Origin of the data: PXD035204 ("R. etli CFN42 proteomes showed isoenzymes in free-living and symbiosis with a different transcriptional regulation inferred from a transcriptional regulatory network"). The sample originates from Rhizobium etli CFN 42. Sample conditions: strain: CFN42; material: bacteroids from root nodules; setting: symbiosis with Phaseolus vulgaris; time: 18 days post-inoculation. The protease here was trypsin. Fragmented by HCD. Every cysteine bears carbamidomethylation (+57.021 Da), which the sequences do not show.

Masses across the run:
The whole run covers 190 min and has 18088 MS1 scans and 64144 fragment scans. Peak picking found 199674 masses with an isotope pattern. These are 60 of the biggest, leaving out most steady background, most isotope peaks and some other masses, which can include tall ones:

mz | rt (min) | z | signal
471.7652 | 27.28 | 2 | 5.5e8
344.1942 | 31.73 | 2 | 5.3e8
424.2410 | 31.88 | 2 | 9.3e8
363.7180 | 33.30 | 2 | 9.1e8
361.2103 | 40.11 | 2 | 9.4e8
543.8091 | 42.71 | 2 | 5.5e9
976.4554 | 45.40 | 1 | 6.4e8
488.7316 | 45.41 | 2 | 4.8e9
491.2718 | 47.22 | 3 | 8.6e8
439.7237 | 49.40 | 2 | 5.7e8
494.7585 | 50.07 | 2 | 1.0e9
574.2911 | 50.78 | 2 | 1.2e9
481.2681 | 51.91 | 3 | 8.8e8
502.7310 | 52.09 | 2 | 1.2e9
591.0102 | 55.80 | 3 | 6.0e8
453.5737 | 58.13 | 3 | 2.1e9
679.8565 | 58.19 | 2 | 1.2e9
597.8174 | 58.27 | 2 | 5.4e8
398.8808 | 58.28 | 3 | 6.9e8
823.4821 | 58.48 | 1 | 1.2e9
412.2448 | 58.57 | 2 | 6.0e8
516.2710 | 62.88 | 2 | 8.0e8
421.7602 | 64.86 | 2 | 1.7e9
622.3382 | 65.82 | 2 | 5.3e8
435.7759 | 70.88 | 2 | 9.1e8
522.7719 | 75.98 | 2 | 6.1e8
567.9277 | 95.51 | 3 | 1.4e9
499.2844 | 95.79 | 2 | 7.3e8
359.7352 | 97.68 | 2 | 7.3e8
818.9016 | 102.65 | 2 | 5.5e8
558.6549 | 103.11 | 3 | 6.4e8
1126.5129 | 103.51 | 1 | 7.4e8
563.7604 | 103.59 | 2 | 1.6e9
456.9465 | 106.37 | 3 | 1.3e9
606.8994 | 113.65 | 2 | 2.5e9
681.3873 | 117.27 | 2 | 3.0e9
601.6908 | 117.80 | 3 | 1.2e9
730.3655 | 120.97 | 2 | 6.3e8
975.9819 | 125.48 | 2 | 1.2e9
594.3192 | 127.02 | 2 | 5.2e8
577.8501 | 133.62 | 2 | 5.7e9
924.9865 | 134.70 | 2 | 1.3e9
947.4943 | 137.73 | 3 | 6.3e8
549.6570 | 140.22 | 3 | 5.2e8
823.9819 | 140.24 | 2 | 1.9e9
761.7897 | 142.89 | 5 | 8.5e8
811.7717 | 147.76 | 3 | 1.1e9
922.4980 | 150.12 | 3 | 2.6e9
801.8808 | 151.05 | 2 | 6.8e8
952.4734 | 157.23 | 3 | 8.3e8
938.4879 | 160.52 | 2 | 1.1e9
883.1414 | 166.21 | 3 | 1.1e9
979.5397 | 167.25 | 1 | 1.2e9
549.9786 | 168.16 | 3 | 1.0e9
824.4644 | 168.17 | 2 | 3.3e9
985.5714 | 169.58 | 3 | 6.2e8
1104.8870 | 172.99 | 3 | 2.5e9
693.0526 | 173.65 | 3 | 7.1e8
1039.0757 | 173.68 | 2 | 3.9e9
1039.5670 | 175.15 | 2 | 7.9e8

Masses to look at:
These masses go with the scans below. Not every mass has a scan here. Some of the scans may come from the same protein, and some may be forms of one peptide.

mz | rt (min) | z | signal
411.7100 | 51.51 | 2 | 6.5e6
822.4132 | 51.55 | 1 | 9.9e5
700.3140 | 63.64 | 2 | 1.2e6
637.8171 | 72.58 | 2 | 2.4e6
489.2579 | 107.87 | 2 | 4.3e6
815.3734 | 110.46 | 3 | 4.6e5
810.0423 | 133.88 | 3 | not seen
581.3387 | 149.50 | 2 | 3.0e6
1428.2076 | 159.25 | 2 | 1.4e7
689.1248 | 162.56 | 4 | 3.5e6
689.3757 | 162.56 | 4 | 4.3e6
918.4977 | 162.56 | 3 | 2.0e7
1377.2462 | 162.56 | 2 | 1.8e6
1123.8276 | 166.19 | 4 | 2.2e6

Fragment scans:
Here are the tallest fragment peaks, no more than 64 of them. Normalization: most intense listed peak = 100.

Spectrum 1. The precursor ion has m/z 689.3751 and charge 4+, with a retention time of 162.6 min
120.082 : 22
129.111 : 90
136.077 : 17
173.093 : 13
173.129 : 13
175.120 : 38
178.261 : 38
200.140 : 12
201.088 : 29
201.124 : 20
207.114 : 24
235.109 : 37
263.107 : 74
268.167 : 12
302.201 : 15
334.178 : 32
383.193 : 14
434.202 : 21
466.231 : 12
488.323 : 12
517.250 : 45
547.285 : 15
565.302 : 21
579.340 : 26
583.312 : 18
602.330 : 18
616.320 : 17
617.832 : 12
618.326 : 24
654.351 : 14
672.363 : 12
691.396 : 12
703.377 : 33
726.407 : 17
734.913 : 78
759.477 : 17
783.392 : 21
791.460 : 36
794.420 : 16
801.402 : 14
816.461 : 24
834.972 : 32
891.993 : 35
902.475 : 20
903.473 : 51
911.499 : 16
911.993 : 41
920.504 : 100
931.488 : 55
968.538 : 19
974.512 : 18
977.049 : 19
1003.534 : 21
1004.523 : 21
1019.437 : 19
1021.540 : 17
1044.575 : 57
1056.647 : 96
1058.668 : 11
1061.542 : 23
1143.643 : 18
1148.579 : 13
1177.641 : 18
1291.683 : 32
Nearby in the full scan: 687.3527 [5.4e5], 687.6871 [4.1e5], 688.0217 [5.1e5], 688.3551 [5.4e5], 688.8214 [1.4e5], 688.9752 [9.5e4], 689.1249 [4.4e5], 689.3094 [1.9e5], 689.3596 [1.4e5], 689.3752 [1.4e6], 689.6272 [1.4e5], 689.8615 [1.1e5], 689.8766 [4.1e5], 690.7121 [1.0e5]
Interpretation: EALSTVAEIGNSLSTSHPTVGTLSLIR as its M+1 isotope
Conf.: almost certain
Source protein: Thiaminase-2/PQQC domain-containing protein (RHE_PF00103, Q2JZJ0)
Annotation: 173.093 a2; 175.120 y1; 201.088 b2; 383.193 b4-H2O; 488.323 y4; 583.312 b6-H2O; 654.351 b7-H2O; 672.363 b7; 691.396 y13²⁺; 726.407 y14-NH3²⁺; 734.913 y14²⁺; 759.477 y7; 783.392 b8-H2O; 791.460 y15²⁺; 801.402 b8; 834.972 y16²⁺; 891.993 y17²⁺; 911.499 y18-H2O²⁺; 911.993 y18-NH3²⁺; 920.504 y18²⁺; 968.538 y19-NH3²⁺; 977.049 y19²⁺; 1056.647 y10

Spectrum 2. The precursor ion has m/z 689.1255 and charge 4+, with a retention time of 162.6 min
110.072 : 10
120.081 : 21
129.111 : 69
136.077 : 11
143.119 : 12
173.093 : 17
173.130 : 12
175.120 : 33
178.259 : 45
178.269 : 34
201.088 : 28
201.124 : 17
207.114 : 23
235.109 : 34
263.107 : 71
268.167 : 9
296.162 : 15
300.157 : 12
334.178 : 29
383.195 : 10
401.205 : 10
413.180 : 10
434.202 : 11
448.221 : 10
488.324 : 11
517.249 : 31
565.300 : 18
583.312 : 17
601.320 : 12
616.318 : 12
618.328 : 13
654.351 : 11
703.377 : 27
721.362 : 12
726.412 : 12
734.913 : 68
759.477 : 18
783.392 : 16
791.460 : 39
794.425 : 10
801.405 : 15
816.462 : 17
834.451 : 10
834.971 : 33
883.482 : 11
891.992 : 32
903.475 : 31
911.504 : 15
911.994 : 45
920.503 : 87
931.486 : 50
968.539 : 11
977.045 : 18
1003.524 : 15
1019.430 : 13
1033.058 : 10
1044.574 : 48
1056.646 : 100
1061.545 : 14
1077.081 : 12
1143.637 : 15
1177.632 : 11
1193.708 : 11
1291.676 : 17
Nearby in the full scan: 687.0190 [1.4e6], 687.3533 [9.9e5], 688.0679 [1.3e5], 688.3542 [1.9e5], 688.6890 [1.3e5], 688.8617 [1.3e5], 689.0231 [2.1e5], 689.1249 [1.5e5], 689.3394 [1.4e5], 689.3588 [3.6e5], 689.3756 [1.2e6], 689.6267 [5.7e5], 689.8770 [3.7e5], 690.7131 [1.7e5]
Interpretation: EALSTVAEIGNSLSTSHPTVGTLSLIR
Conf.: almost certain
Source protein: Thiaminase-2/PQQC domain-containing protein (RHE_PF00103, Q2JZJ0)
Annotation: 110.072 Imm-H; 173.093 a2; 173.130 int(LS-CO); 175.120 y1; 201.088 b2; 201.124 int(LS); 296.162 b3-H2O; 300.157 int(VAE); 383.195 b4-H2O; 401.205 b4; 413.180 int(STSH); 488.324 y4; 583.312 b6-H2O; 601.320 b6; 654.351 b7-H2O; 734.913 y14²⁺; 759.477 y7; 783.392 b8-H2O; 791.460 y15²⁺; 801.405 b8; 834.971 y16²⁺; 883.482 y17-NH3²⁺; 891.992 y17²⁺; 911.504 y18-H2O²⁺; 911.994 y18-NH3²⁺; 920.503 y18²⁺; 968.539 y19-NH3²⁺; 977.045 y19²⁺; 1033.058 y20-NH3²⁺; 1056.646 y10; 1077.081 y21²⁺; 1193.708 y11

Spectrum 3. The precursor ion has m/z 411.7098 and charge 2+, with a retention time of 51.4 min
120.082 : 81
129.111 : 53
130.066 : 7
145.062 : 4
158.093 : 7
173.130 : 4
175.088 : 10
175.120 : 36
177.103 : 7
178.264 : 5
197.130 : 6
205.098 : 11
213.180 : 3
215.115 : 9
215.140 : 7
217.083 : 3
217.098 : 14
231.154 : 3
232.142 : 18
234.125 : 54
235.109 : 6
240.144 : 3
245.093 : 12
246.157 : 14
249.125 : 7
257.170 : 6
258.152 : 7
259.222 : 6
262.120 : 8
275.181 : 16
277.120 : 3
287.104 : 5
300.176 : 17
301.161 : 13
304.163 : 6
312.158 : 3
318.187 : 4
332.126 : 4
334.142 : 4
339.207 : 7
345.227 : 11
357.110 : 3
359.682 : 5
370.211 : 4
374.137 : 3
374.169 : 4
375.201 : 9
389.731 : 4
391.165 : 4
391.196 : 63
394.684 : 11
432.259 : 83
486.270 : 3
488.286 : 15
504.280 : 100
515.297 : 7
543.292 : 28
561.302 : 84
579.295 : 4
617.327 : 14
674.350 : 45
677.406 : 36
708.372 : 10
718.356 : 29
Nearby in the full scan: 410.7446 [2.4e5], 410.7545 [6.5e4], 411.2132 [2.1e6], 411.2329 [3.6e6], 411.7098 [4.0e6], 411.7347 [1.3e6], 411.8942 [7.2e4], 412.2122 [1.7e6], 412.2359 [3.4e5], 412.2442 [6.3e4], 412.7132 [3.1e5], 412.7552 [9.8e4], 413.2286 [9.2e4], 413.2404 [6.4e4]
Interpretation: NFESIGR
Conf.: almost certain
Source protein: Thiaminase-2/PQQC domain-containing protein (RHE_PF00103, Q2JZJ0)
Annotation: 120.082 Imm-F; 158.093 y1-NH3; 175.120 y1; 215.115 y2-NH3; 217.083 int(ES); 232.142 y2; 234.125 a2; 245.093 b2-NH3; 249.125 int(FE-CO); 262.120 b2; 277.120 int(FE); 345.227 y3; 374.137 b3-NH3; 391.165 b3; 432.259 y4; 543.292 y5-H2O; 561.302 y5; 708.372 y6

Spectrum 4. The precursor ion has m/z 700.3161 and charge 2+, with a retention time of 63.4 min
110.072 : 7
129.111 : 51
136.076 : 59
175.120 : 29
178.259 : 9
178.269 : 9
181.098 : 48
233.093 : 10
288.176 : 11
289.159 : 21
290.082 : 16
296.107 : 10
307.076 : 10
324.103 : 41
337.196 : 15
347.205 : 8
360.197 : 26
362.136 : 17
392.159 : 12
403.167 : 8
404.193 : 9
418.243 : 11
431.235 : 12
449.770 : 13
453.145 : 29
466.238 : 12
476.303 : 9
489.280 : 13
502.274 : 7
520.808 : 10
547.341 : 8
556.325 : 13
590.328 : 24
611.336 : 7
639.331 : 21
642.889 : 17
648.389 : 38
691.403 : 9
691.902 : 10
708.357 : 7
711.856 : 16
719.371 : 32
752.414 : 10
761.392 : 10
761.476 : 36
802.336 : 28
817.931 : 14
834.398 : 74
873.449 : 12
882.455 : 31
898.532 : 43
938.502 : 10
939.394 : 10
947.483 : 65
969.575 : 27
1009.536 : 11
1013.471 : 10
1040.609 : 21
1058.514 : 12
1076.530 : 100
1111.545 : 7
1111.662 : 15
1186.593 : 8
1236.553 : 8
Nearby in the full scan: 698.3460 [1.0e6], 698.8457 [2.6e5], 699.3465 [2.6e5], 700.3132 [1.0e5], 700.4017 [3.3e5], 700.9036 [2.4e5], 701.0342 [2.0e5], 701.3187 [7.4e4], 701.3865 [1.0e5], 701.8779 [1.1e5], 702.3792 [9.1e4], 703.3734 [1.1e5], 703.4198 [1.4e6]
Interpretation: YCELDETAATAR
Conf.: almost certain
Source protein: Hypothetical conserved protein (RHE_CH01183, Q2KAZ8)
Annotation: 136.076 Imm-Y; 175.120 y1; 296.107 a2; 324.103 b2; 347.205 y3; 403.167 int(CEL); 418.243 y4; 453.145 b3; 489.280 y5; 590.328 y6; 719.371 y7; 834.398 y8; 947.483 y9; 1058.514 y10-H2O; 1076.530 y10; 1236.553 y11

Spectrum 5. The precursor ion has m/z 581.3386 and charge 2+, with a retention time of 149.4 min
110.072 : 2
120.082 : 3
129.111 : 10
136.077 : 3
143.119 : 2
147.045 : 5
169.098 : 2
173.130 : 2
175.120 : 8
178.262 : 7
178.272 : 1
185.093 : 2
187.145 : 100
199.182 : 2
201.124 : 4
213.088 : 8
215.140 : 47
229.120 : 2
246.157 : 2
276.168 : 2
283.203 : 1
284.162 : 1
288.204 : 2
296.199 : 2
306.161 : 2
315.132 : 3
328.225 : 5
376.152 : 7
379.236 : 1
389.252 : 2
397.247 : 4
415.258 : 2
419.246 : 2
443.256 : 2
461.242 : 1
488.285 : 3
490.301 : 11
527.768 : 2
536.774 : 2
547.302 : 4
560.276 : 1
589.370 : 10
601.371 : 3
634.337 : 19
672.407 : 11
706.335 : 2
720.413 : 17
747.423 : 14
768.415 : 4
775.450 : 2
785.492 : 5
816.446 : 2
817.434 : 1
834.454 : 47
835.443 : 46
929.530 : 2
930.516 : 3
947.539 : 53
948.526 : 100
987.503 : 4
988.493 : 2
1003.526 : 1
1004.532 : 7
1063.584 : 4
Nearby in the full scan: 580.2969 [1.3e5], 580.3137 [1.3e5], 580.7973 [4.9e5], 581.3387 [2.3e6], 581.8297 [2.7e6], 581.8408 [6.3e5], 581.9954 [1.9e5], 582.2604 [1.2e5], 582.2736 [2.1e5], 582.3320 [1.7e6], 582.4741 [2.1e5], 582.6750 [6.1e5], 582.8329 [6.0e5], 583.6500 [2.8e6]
Interpretation: TLLSLSQLMR
Conf.: almost certain
Source protein: Thiaminase-2/PQQC domain-containing protein (RHE_PF00103, Q2JZJ0)
Annotation: 173.130 int(LS-CO); 175.120 y1; 187.145 a2; 201.124 int(LS); 215.140 b2; 306.161 y2; 328.225 b3; 397.247 b4-H2O; 415.258 b4; 419.246 y3; 547.302 y4; 634.337 y5; 747.423 y6; 816.446 y7-H2O; 817.434 y7-NH3; 834.454 y7; 929.530 y8-H2O; 930.516 y8-NH3; 947.539 y8

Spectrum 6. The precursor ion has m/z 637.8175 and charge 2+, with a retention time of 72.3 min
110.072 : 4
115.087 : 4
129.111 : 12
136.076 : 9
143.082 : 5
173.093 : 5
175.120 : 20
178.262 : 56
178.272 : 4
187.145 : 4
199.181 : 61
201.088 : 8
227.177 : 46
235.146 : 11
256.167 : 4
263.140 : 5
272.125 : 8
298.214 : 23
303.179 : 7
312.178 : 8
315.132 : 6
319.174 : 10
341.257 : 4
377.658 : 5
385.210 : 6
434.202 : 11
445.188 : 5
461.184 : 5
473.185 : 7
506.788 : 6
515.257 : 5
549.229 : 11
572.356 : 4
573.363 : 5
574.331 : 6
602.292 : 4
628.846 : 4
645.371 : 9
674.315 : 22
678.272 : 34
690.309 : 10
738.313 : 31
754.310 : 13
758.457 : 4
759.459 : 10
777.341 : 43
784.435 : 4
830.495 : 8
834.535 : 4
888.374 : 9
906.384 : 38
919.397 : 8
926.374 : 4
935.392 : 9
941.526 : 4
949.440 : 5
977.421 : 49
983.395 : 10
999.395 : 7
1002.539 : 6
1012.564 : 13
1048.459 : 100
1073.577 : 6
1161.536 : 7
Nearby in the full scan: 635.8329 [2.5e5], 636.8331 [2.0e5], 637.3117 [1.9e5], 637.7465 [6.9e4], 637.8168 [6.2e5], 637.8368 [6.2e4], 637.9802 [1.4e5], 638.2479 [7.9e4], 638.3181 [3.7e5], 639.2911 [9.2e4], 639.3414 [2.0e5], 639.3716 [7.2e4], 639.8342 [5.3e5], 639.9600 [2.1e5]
Interpretation: LLAAEVEDDSGR
Conf.: almost certain
Source protein: Hypothetical conserved protein (RHE_CH01183, Q2KAZ8)
Annotation: 115.087 int(AA-CO); 143.082 int(AA); 173.093 int(AE-CO); 175.120 y1; 199.181 a2; 201.088 int(AE); 227.177 b2; 256.167 int(LAA); 272.125 int(AAE); 298.214 b3; 319.174 y3; 385.210 int(LAAE); 434.202 y4; 549.229 y5; 678.272 y6; 777.341 y7; 888.374 y8-H2O; 906.384 y8; 977.421 y9; 1048.459 y10; 1161.536 y11

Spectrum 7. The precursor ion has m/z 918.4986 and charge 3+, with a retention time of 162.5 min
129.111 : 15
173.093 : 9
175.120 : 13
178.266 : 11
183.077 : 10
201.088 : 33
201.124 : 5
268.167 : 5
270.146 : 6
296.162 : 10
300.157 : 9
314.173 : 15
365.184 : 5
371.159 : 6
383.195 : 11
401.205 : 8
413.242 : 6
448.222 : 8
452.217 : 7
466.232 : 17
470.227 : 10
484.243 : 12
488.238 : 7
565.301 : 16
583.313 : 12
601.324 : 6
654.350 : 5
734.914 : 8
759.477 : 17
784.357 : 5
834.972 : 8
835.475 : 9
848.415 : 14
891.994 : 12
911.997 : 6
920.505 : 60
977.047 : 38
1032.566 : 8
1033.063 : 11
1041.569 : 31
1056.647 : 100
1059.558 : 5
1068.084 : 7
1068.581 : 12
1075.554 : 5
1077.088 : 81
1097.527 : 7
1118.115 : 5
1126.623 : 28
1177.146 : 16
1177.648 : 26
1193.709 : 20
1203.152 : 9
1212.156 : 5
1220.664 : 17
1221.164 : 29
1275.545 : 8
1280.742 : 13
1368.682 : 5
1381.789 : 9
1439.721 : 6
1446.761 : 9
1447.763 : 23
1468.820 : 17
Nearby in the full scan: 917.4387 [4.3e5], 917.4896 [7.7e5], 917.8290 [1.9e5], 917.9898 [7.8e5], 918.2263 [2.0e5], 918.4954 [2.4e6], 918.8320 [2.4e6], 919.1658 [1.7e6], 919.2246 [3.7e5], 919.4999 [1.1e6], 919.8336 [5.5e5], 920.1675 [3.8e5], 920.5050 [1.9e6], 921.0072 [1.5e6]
Same neutral mass as scan 2, in a different charge state and at about the same time. The peaks in common include that scan's y10, y11, y14²⁺, y16²⁺, y17²⁺, y18²⁺, y19²⁺ and y21²⁺.
Interpretation: EALSTVAEIGNSLSTSHPTVGTLSLIR
Conf.: almost certain
Source protein: Thiaminase-2/PQQC domain-containing protein (RHE_PF00103, Q2JZJ0)
Annotation: 173.093 a2; 175.120 y1; 183.077 b2-H2O; 201.088 b2; 201.124 int(LS); 296.162 b3-H2O; 300.157 int(VAE); 314.173 b3; 383.195 b4-H2O; 401.205 b4; 413.242 int(VAEI); 484.243 b5-H2O; 583.313 b6-H2O; 601.324 b6; 654.350 b7-H2O; 734.914 y14²⁺; 759.477 y7; 834.972 y16²⁺; 835.475 y16²⁺ 13C; 891.994 y17²⁺; 911.997 y18-NH3²⁺; 920.505 y18²⁺; 977.047 y19²⁺; 1032.566 y20-H2O²⁺; 1033.063 y20-NH3²⁺; 1041.569 y20²⁺; 1056.647 y10; 1068.084 y21-H2O²⁺; 1068.581 y21-NH3²⁺; 1077.088 y21²⁺; 1118.115 y22-NH3²⁺; 1126.623 y22²⁺; 1177.146 y23²⁺; 1177.648 y23²⁺ 13C; 1193.709 y11; 1212.156 y24-NH3²⁺; 1220.664 y24²⁺; 1221.164 y24²⁺ 13C; 1280.742 y12; 1381.789 y13; 1468.820 y14

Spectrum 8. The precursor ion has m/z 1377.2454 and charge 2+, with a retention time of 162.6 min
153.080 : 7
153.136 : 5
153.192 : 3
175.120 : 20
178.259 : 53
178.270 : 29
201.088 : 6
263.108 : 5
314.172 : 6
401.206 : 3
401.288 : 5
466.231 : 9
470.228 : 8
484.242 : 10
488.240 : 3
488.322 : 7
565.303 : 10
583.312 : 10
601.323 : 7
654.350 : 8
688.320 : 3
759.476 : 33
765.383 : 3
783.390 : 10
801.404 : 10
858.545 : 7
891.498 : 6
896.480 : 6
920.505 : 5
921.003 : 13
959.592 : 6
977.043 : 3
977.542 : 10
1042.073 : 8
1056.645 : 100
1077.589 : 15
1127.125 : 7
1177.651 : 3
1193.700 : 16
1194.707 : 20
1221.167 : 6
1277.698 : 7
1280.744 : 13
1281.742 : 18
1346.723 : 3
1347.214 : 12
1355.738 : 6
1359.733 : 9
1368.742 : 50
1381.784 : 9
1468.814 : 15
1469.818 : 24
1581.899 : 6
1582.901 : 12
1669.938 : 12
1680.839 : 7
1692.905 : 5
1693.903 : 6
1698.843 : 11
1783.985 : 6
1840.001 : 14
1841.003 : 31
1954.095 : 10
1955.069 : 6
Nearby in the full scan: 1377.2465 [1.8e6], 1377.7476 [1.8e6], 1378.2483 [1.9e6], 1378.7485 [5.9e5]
The same neutral mass as scan 7, in a different charge state and at about the same time. The peaks in common include that scan's y7, y10, y11, y12, y13, y14, y18²⁺ and y19²⁺.
Interpretation: EALSTVAEIGNSLSTSHPTVGTLSLIR
Conf.: almost certain
Source protein: Thiaminase-2/PQQC domain-containing protein (RHE_PF00103, Q2JZJ0)
Annotation: 175.120 y1; 201.088 b2; 314.172 b3; 401.206 b4; 401.288 y3; 484.242 b5-H2O; 488.322 y4; 583.312 b6-H2O; 601.323 b6; 654.350 b7-H2O; 759.476 y7; 783.390 b8-H2O; 801.404 b8; 858.545 y8; 896.480 b9-H2O; 920.505 y18²⁺; 959.592 y9; 977.043 y19²⁺; 1056.645 y10; 1193.700 y11; 1194.707 y11 13C; 1280.744 y12; 1281.742 y12 13C; 1368.742 precursor-NH3²⁺; 1381.784 y13; 1468.814 y14; 1469.818 y14 13C; 1581.899 y15; 1582.901 y15 13C; 1840.001 y18

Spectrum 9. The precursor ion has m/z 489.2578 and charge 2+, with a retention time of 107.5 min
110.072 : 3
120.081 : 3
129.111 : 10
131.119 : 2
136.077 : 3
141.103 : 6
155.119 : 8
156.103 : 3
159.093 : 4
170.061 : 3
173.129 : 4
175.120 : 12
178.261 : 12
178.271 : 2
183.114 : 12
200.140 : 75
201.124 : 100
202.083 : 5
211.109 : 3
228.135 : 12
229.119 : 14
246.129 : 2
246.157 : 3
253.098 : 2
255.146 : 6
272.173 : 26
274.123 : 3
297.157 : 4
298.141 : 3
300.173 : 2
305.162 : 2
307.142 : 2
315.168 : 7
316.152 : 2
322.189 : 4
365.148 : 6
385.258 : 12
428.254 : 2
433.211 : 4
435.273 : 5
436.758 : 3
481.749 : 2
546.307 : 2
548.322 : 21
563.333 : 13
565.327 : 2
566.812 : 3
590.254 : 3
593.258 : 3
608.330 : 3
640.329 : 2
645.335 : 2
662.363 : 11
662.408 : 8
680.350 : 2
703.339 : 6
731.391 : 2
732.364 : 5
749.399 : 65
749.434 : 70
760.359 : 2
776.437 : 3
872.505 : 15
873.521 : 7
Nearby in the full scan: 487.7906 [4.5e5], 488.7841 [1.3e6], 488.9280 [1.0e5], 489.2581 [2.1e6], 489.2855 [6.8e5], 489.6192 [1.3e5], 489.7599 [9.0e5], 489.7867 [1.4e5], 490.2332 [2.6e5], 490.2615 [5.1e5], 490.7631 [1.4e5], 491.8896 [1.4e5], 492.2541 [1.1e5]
Interpretation: DISNYIPR
Conf.: almost certain
Source protein: Thiaminase-2/PQQC domain-containing protein (RHE_PF00103, Q2JZJ0)
Annotation: 136.077 Imm-Y; 175.120 y1; 201.124 a2; 202.083 int(SN); 211.109 b2-H2O; 229.119 b2; 255.146 y2-NH3; 272.173 y2; 297.157 int(ISN-H2O); 298.141 b3-H2O; 315.168 int(ISN); 316.152 b3; 365.148 int(SNY); 385.258 y3; 548.322 y4; 593.258 b5; 645.335 y5-NH3; 662.363 y5; 731.391 y6-H2O; 732.364 y6-NH3; 749.399 y6

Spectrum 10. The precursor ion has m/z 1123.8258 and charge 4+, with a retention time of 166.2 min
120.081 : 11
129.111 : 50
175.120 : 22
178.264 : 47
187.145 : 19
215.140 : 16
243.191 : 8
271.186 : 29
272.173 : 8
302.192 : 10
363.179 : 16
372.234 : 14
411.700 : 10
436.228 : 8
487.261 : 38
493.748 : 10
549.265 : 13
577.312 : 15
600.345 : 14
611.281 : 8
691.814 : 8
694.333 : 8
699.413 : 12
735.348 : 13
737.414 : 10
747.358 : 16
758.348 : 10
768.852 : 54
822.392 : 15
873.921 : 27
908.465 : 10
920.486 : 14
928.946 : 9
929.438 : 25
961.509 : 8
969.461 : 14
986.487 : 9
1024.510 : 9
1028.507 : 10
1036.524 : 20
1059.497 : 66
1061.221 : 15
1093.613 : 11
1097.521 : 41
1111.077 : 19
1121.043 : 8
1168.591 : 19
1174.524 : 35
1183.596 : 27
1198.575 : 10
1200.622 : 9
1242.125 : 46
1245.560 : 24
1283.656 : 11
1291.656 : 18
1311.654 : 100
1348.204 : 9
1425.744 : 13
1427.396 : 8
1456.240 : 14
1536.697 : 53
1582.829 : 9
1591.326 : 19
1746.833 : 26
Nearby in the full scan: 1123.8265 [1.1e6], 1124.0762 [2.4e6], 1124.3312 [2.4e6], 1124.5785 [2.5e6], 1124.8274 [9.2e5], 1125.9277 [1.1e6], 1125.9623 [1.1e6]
Interpretation: unknown

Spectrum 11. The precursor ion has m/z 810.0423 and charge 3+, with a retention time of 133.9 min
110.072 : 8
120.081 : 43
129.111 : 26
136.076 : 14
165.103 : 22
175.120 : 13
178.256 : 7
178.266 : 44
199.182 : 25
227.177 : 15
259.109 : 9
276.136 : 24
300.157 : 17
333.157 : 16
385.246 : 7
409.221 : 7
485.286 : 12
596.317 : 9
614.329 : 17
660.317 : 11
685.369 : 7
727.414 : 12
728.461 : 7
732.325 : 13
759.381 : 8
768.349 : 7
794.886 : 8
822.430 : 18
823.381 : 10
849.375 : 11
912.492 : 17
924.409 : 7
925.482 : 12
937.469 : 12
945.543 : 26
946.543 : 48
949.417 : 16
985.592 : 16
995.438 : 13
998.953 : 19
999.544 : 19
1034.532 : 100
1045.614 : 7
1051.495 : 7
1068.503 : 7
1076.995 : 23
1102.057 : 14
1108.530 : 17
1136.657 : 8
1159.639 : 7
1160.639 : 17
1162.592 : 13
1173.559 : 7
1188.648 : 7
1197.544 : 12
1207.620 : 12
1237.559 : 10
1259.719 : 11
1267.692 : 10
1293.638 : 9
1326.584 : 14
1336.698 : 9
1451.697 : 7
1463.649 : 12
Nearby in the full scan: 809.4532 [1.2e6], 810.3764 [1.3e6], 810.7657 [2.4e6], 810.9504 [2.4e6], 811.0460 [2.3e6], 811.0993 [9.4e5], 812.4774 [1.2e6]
Interpretation: FQGVVAEYAHEEMDHYIAYR
Conf.: almost certain
Source protein: Thiaminase-2/PQQC domain-containing protein (RHE_PF00103, Q2JZJ0)
Annotation: 110.072 Imm-H; 120.081 Imm-F; 136.076 Imm-Y; 175.120 y1; 259.109 b2-NH3; 276.136 b2; 300.157 int(VAE); 333.157 b3; 409.221 y3; 685.369 y5; 732.325 y11²⁺; 822.430 y6; 849.375 y13²⁺; 949.417 y15²⁺; 998.953 y16²⁺; 1068.503 y8; 1076.995 y18²⁺; 1197.544 y9; 1326.584 y10; 1463.649 y11

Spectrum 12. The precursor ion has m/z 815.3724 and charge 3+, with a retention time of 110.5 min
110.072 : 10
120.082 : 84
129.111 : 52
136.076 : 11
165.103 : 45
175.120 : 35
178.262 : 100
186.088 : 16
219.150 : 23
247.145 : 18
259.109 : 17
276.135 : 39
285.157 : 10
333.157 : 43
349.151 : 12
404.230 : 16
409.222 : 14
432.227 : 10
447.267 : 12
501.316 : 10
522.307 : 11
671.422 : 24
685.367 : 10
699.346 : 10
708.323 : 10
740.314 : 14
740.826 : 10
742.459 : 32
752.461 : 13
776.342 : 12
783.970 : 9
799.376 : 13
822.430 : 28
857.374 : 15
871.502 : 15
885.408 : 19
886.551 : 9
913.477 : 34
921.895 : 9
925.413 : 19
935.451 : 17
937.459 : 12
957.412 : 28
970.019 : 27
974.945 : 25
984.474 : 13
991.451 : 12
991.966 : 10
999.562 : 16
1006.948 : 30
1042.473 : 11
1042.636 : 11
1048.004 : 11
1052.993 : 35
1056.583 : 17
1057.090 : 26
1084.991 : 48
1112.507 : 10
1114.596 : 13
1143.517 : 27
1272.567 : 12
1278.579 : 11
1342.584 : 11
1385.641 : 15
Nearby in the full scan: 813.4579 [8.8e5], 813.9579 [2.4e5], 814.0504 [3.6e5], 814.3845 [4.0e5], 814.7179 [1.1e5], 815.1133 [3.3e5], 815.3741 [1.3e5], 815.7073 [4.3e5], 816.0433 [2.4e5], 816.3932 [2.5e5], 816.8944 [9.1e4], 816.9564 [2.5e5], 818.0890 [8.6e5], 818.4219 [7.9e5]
Relative to scan 11, the neutral mass is about 15.99 Da heavier. The peaks in common include that scan's b2, b3, y1, y3, y5 and y6. Moved by the same mass, divided by the ion's charge: that scan's y10 to 1342.584, y13²⁺ to 857.374, y15²⁺ to 957.412, y16²⁺ to 1006.948, y18²⁺ to 1084.991.
Interpretation: FQGVVAEYAHEEM[Oxidation]DHYIAYR
Conf.: almost certain
Source protein: Thiaminase-2/PQQC domain-containing protein (RHE_PF00103, Q2JZJ0)
Annotation: 110.072 Imm-H; 120.082 Imm-F; 136.076 Imm-Y; 175.120 y1; 259.109 b2-NH3; 276.135 b2; 285.157 int(QGV); 333.157 b3; 404.230 a4; 409.222 y3; 432.227 b4; 522.307 y4; 685.367 y5; 822.430 y6; 857.374 y13²⁺; 921.895 y14²⁺; 925.413 y15-CH4SO²⁺; 937.459 y7; 957.412 y15²⁺; 974.945 y16-CH4SO²⁺; 1006.948 y16²⁺; 1052.993 y18-CH4SO²⁺; 1084.991 y18²⁺; 1278.579 y10-CH4SO; 1342.584 y10

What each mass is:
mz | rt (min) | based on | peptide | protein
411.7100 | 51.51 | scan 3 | NFESIGR | Thiaminase-2/PQQC domain-containing protein (Q2JZJ0)
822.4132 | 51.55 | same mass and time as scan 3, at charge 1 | NFESIGR | Thiaminase-2/PQQC domain-containing protein (Q2JZJ0)
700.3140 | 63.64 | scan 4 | YCELDETAATAR | Hypothetical conserved protein (Q2KAZ8)
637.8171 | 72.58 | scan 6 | LLAAEVEDDSGR | Hypothetical conserved protein (Q2KAZ8)
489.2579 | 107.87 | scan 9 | DISNYIPR | Thiaminase-2/PQQC domain-containing protein (Q2JZJ0)
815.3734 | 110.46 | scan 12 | FQGVVAEYAHEEM[Oxidation]DHYIAYR | Thiaminase-2/PQQC domain-containing protein (Q2JZJ0)
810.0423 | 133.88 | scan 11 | FQGVVAEYAHEEMDHYIAYR | Thiaminase-2/PQQC domain-containing protein (Q2JZJ0)
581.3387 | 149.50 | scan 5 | TLLSLSQLMR | Thiaminase-2/PQQC domain-containing protein (Q2JZJ0)
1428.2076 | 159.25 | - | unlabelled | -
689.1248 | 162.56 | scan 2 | EALSTVAEIGNSLSTSHPTVGTLSLIR | Thiaminase-2/PQQC domain-containing protein (Q2JZJ0)
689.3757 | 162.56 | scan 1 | EALSTVAEIGNSLSTSHPTVGTLSLIR as its M+1 isotope | Thiaminase-2/PQQC domain-containing protein (Q2JZJ0)
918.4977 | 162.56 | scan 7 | EALSTVAEIGNSLSTSHPTVGTLSLIR | Thiaminase-2/PQQC domain-containing protein (Q2JZJ0)
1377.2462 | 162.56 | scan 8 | EALSTVAEIGNSLSTSHPTVGTLSLIR | Thiaminase-2/PQQC domain-containing protein (Q2JZJ0)
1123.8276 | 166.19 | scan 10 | unlabelled | -

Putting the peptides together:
- Scans 1, 2, 3, 5, 7, 8, 9, 11 and 12: 5 peptides of Thiaminase-2/PQQC domain-containing protein (RHE_PF00103, Q2JZJ0). These scans cover residues 149-158, 162-215 and 316-323 of its 331 residues.
- Scans 4 and 6: 2 peptides of Hypothetical conserved protein (RHE_CH01183, Q2KAZ8). These scans cover residues 24-35 and 112-123 of its 151 residues.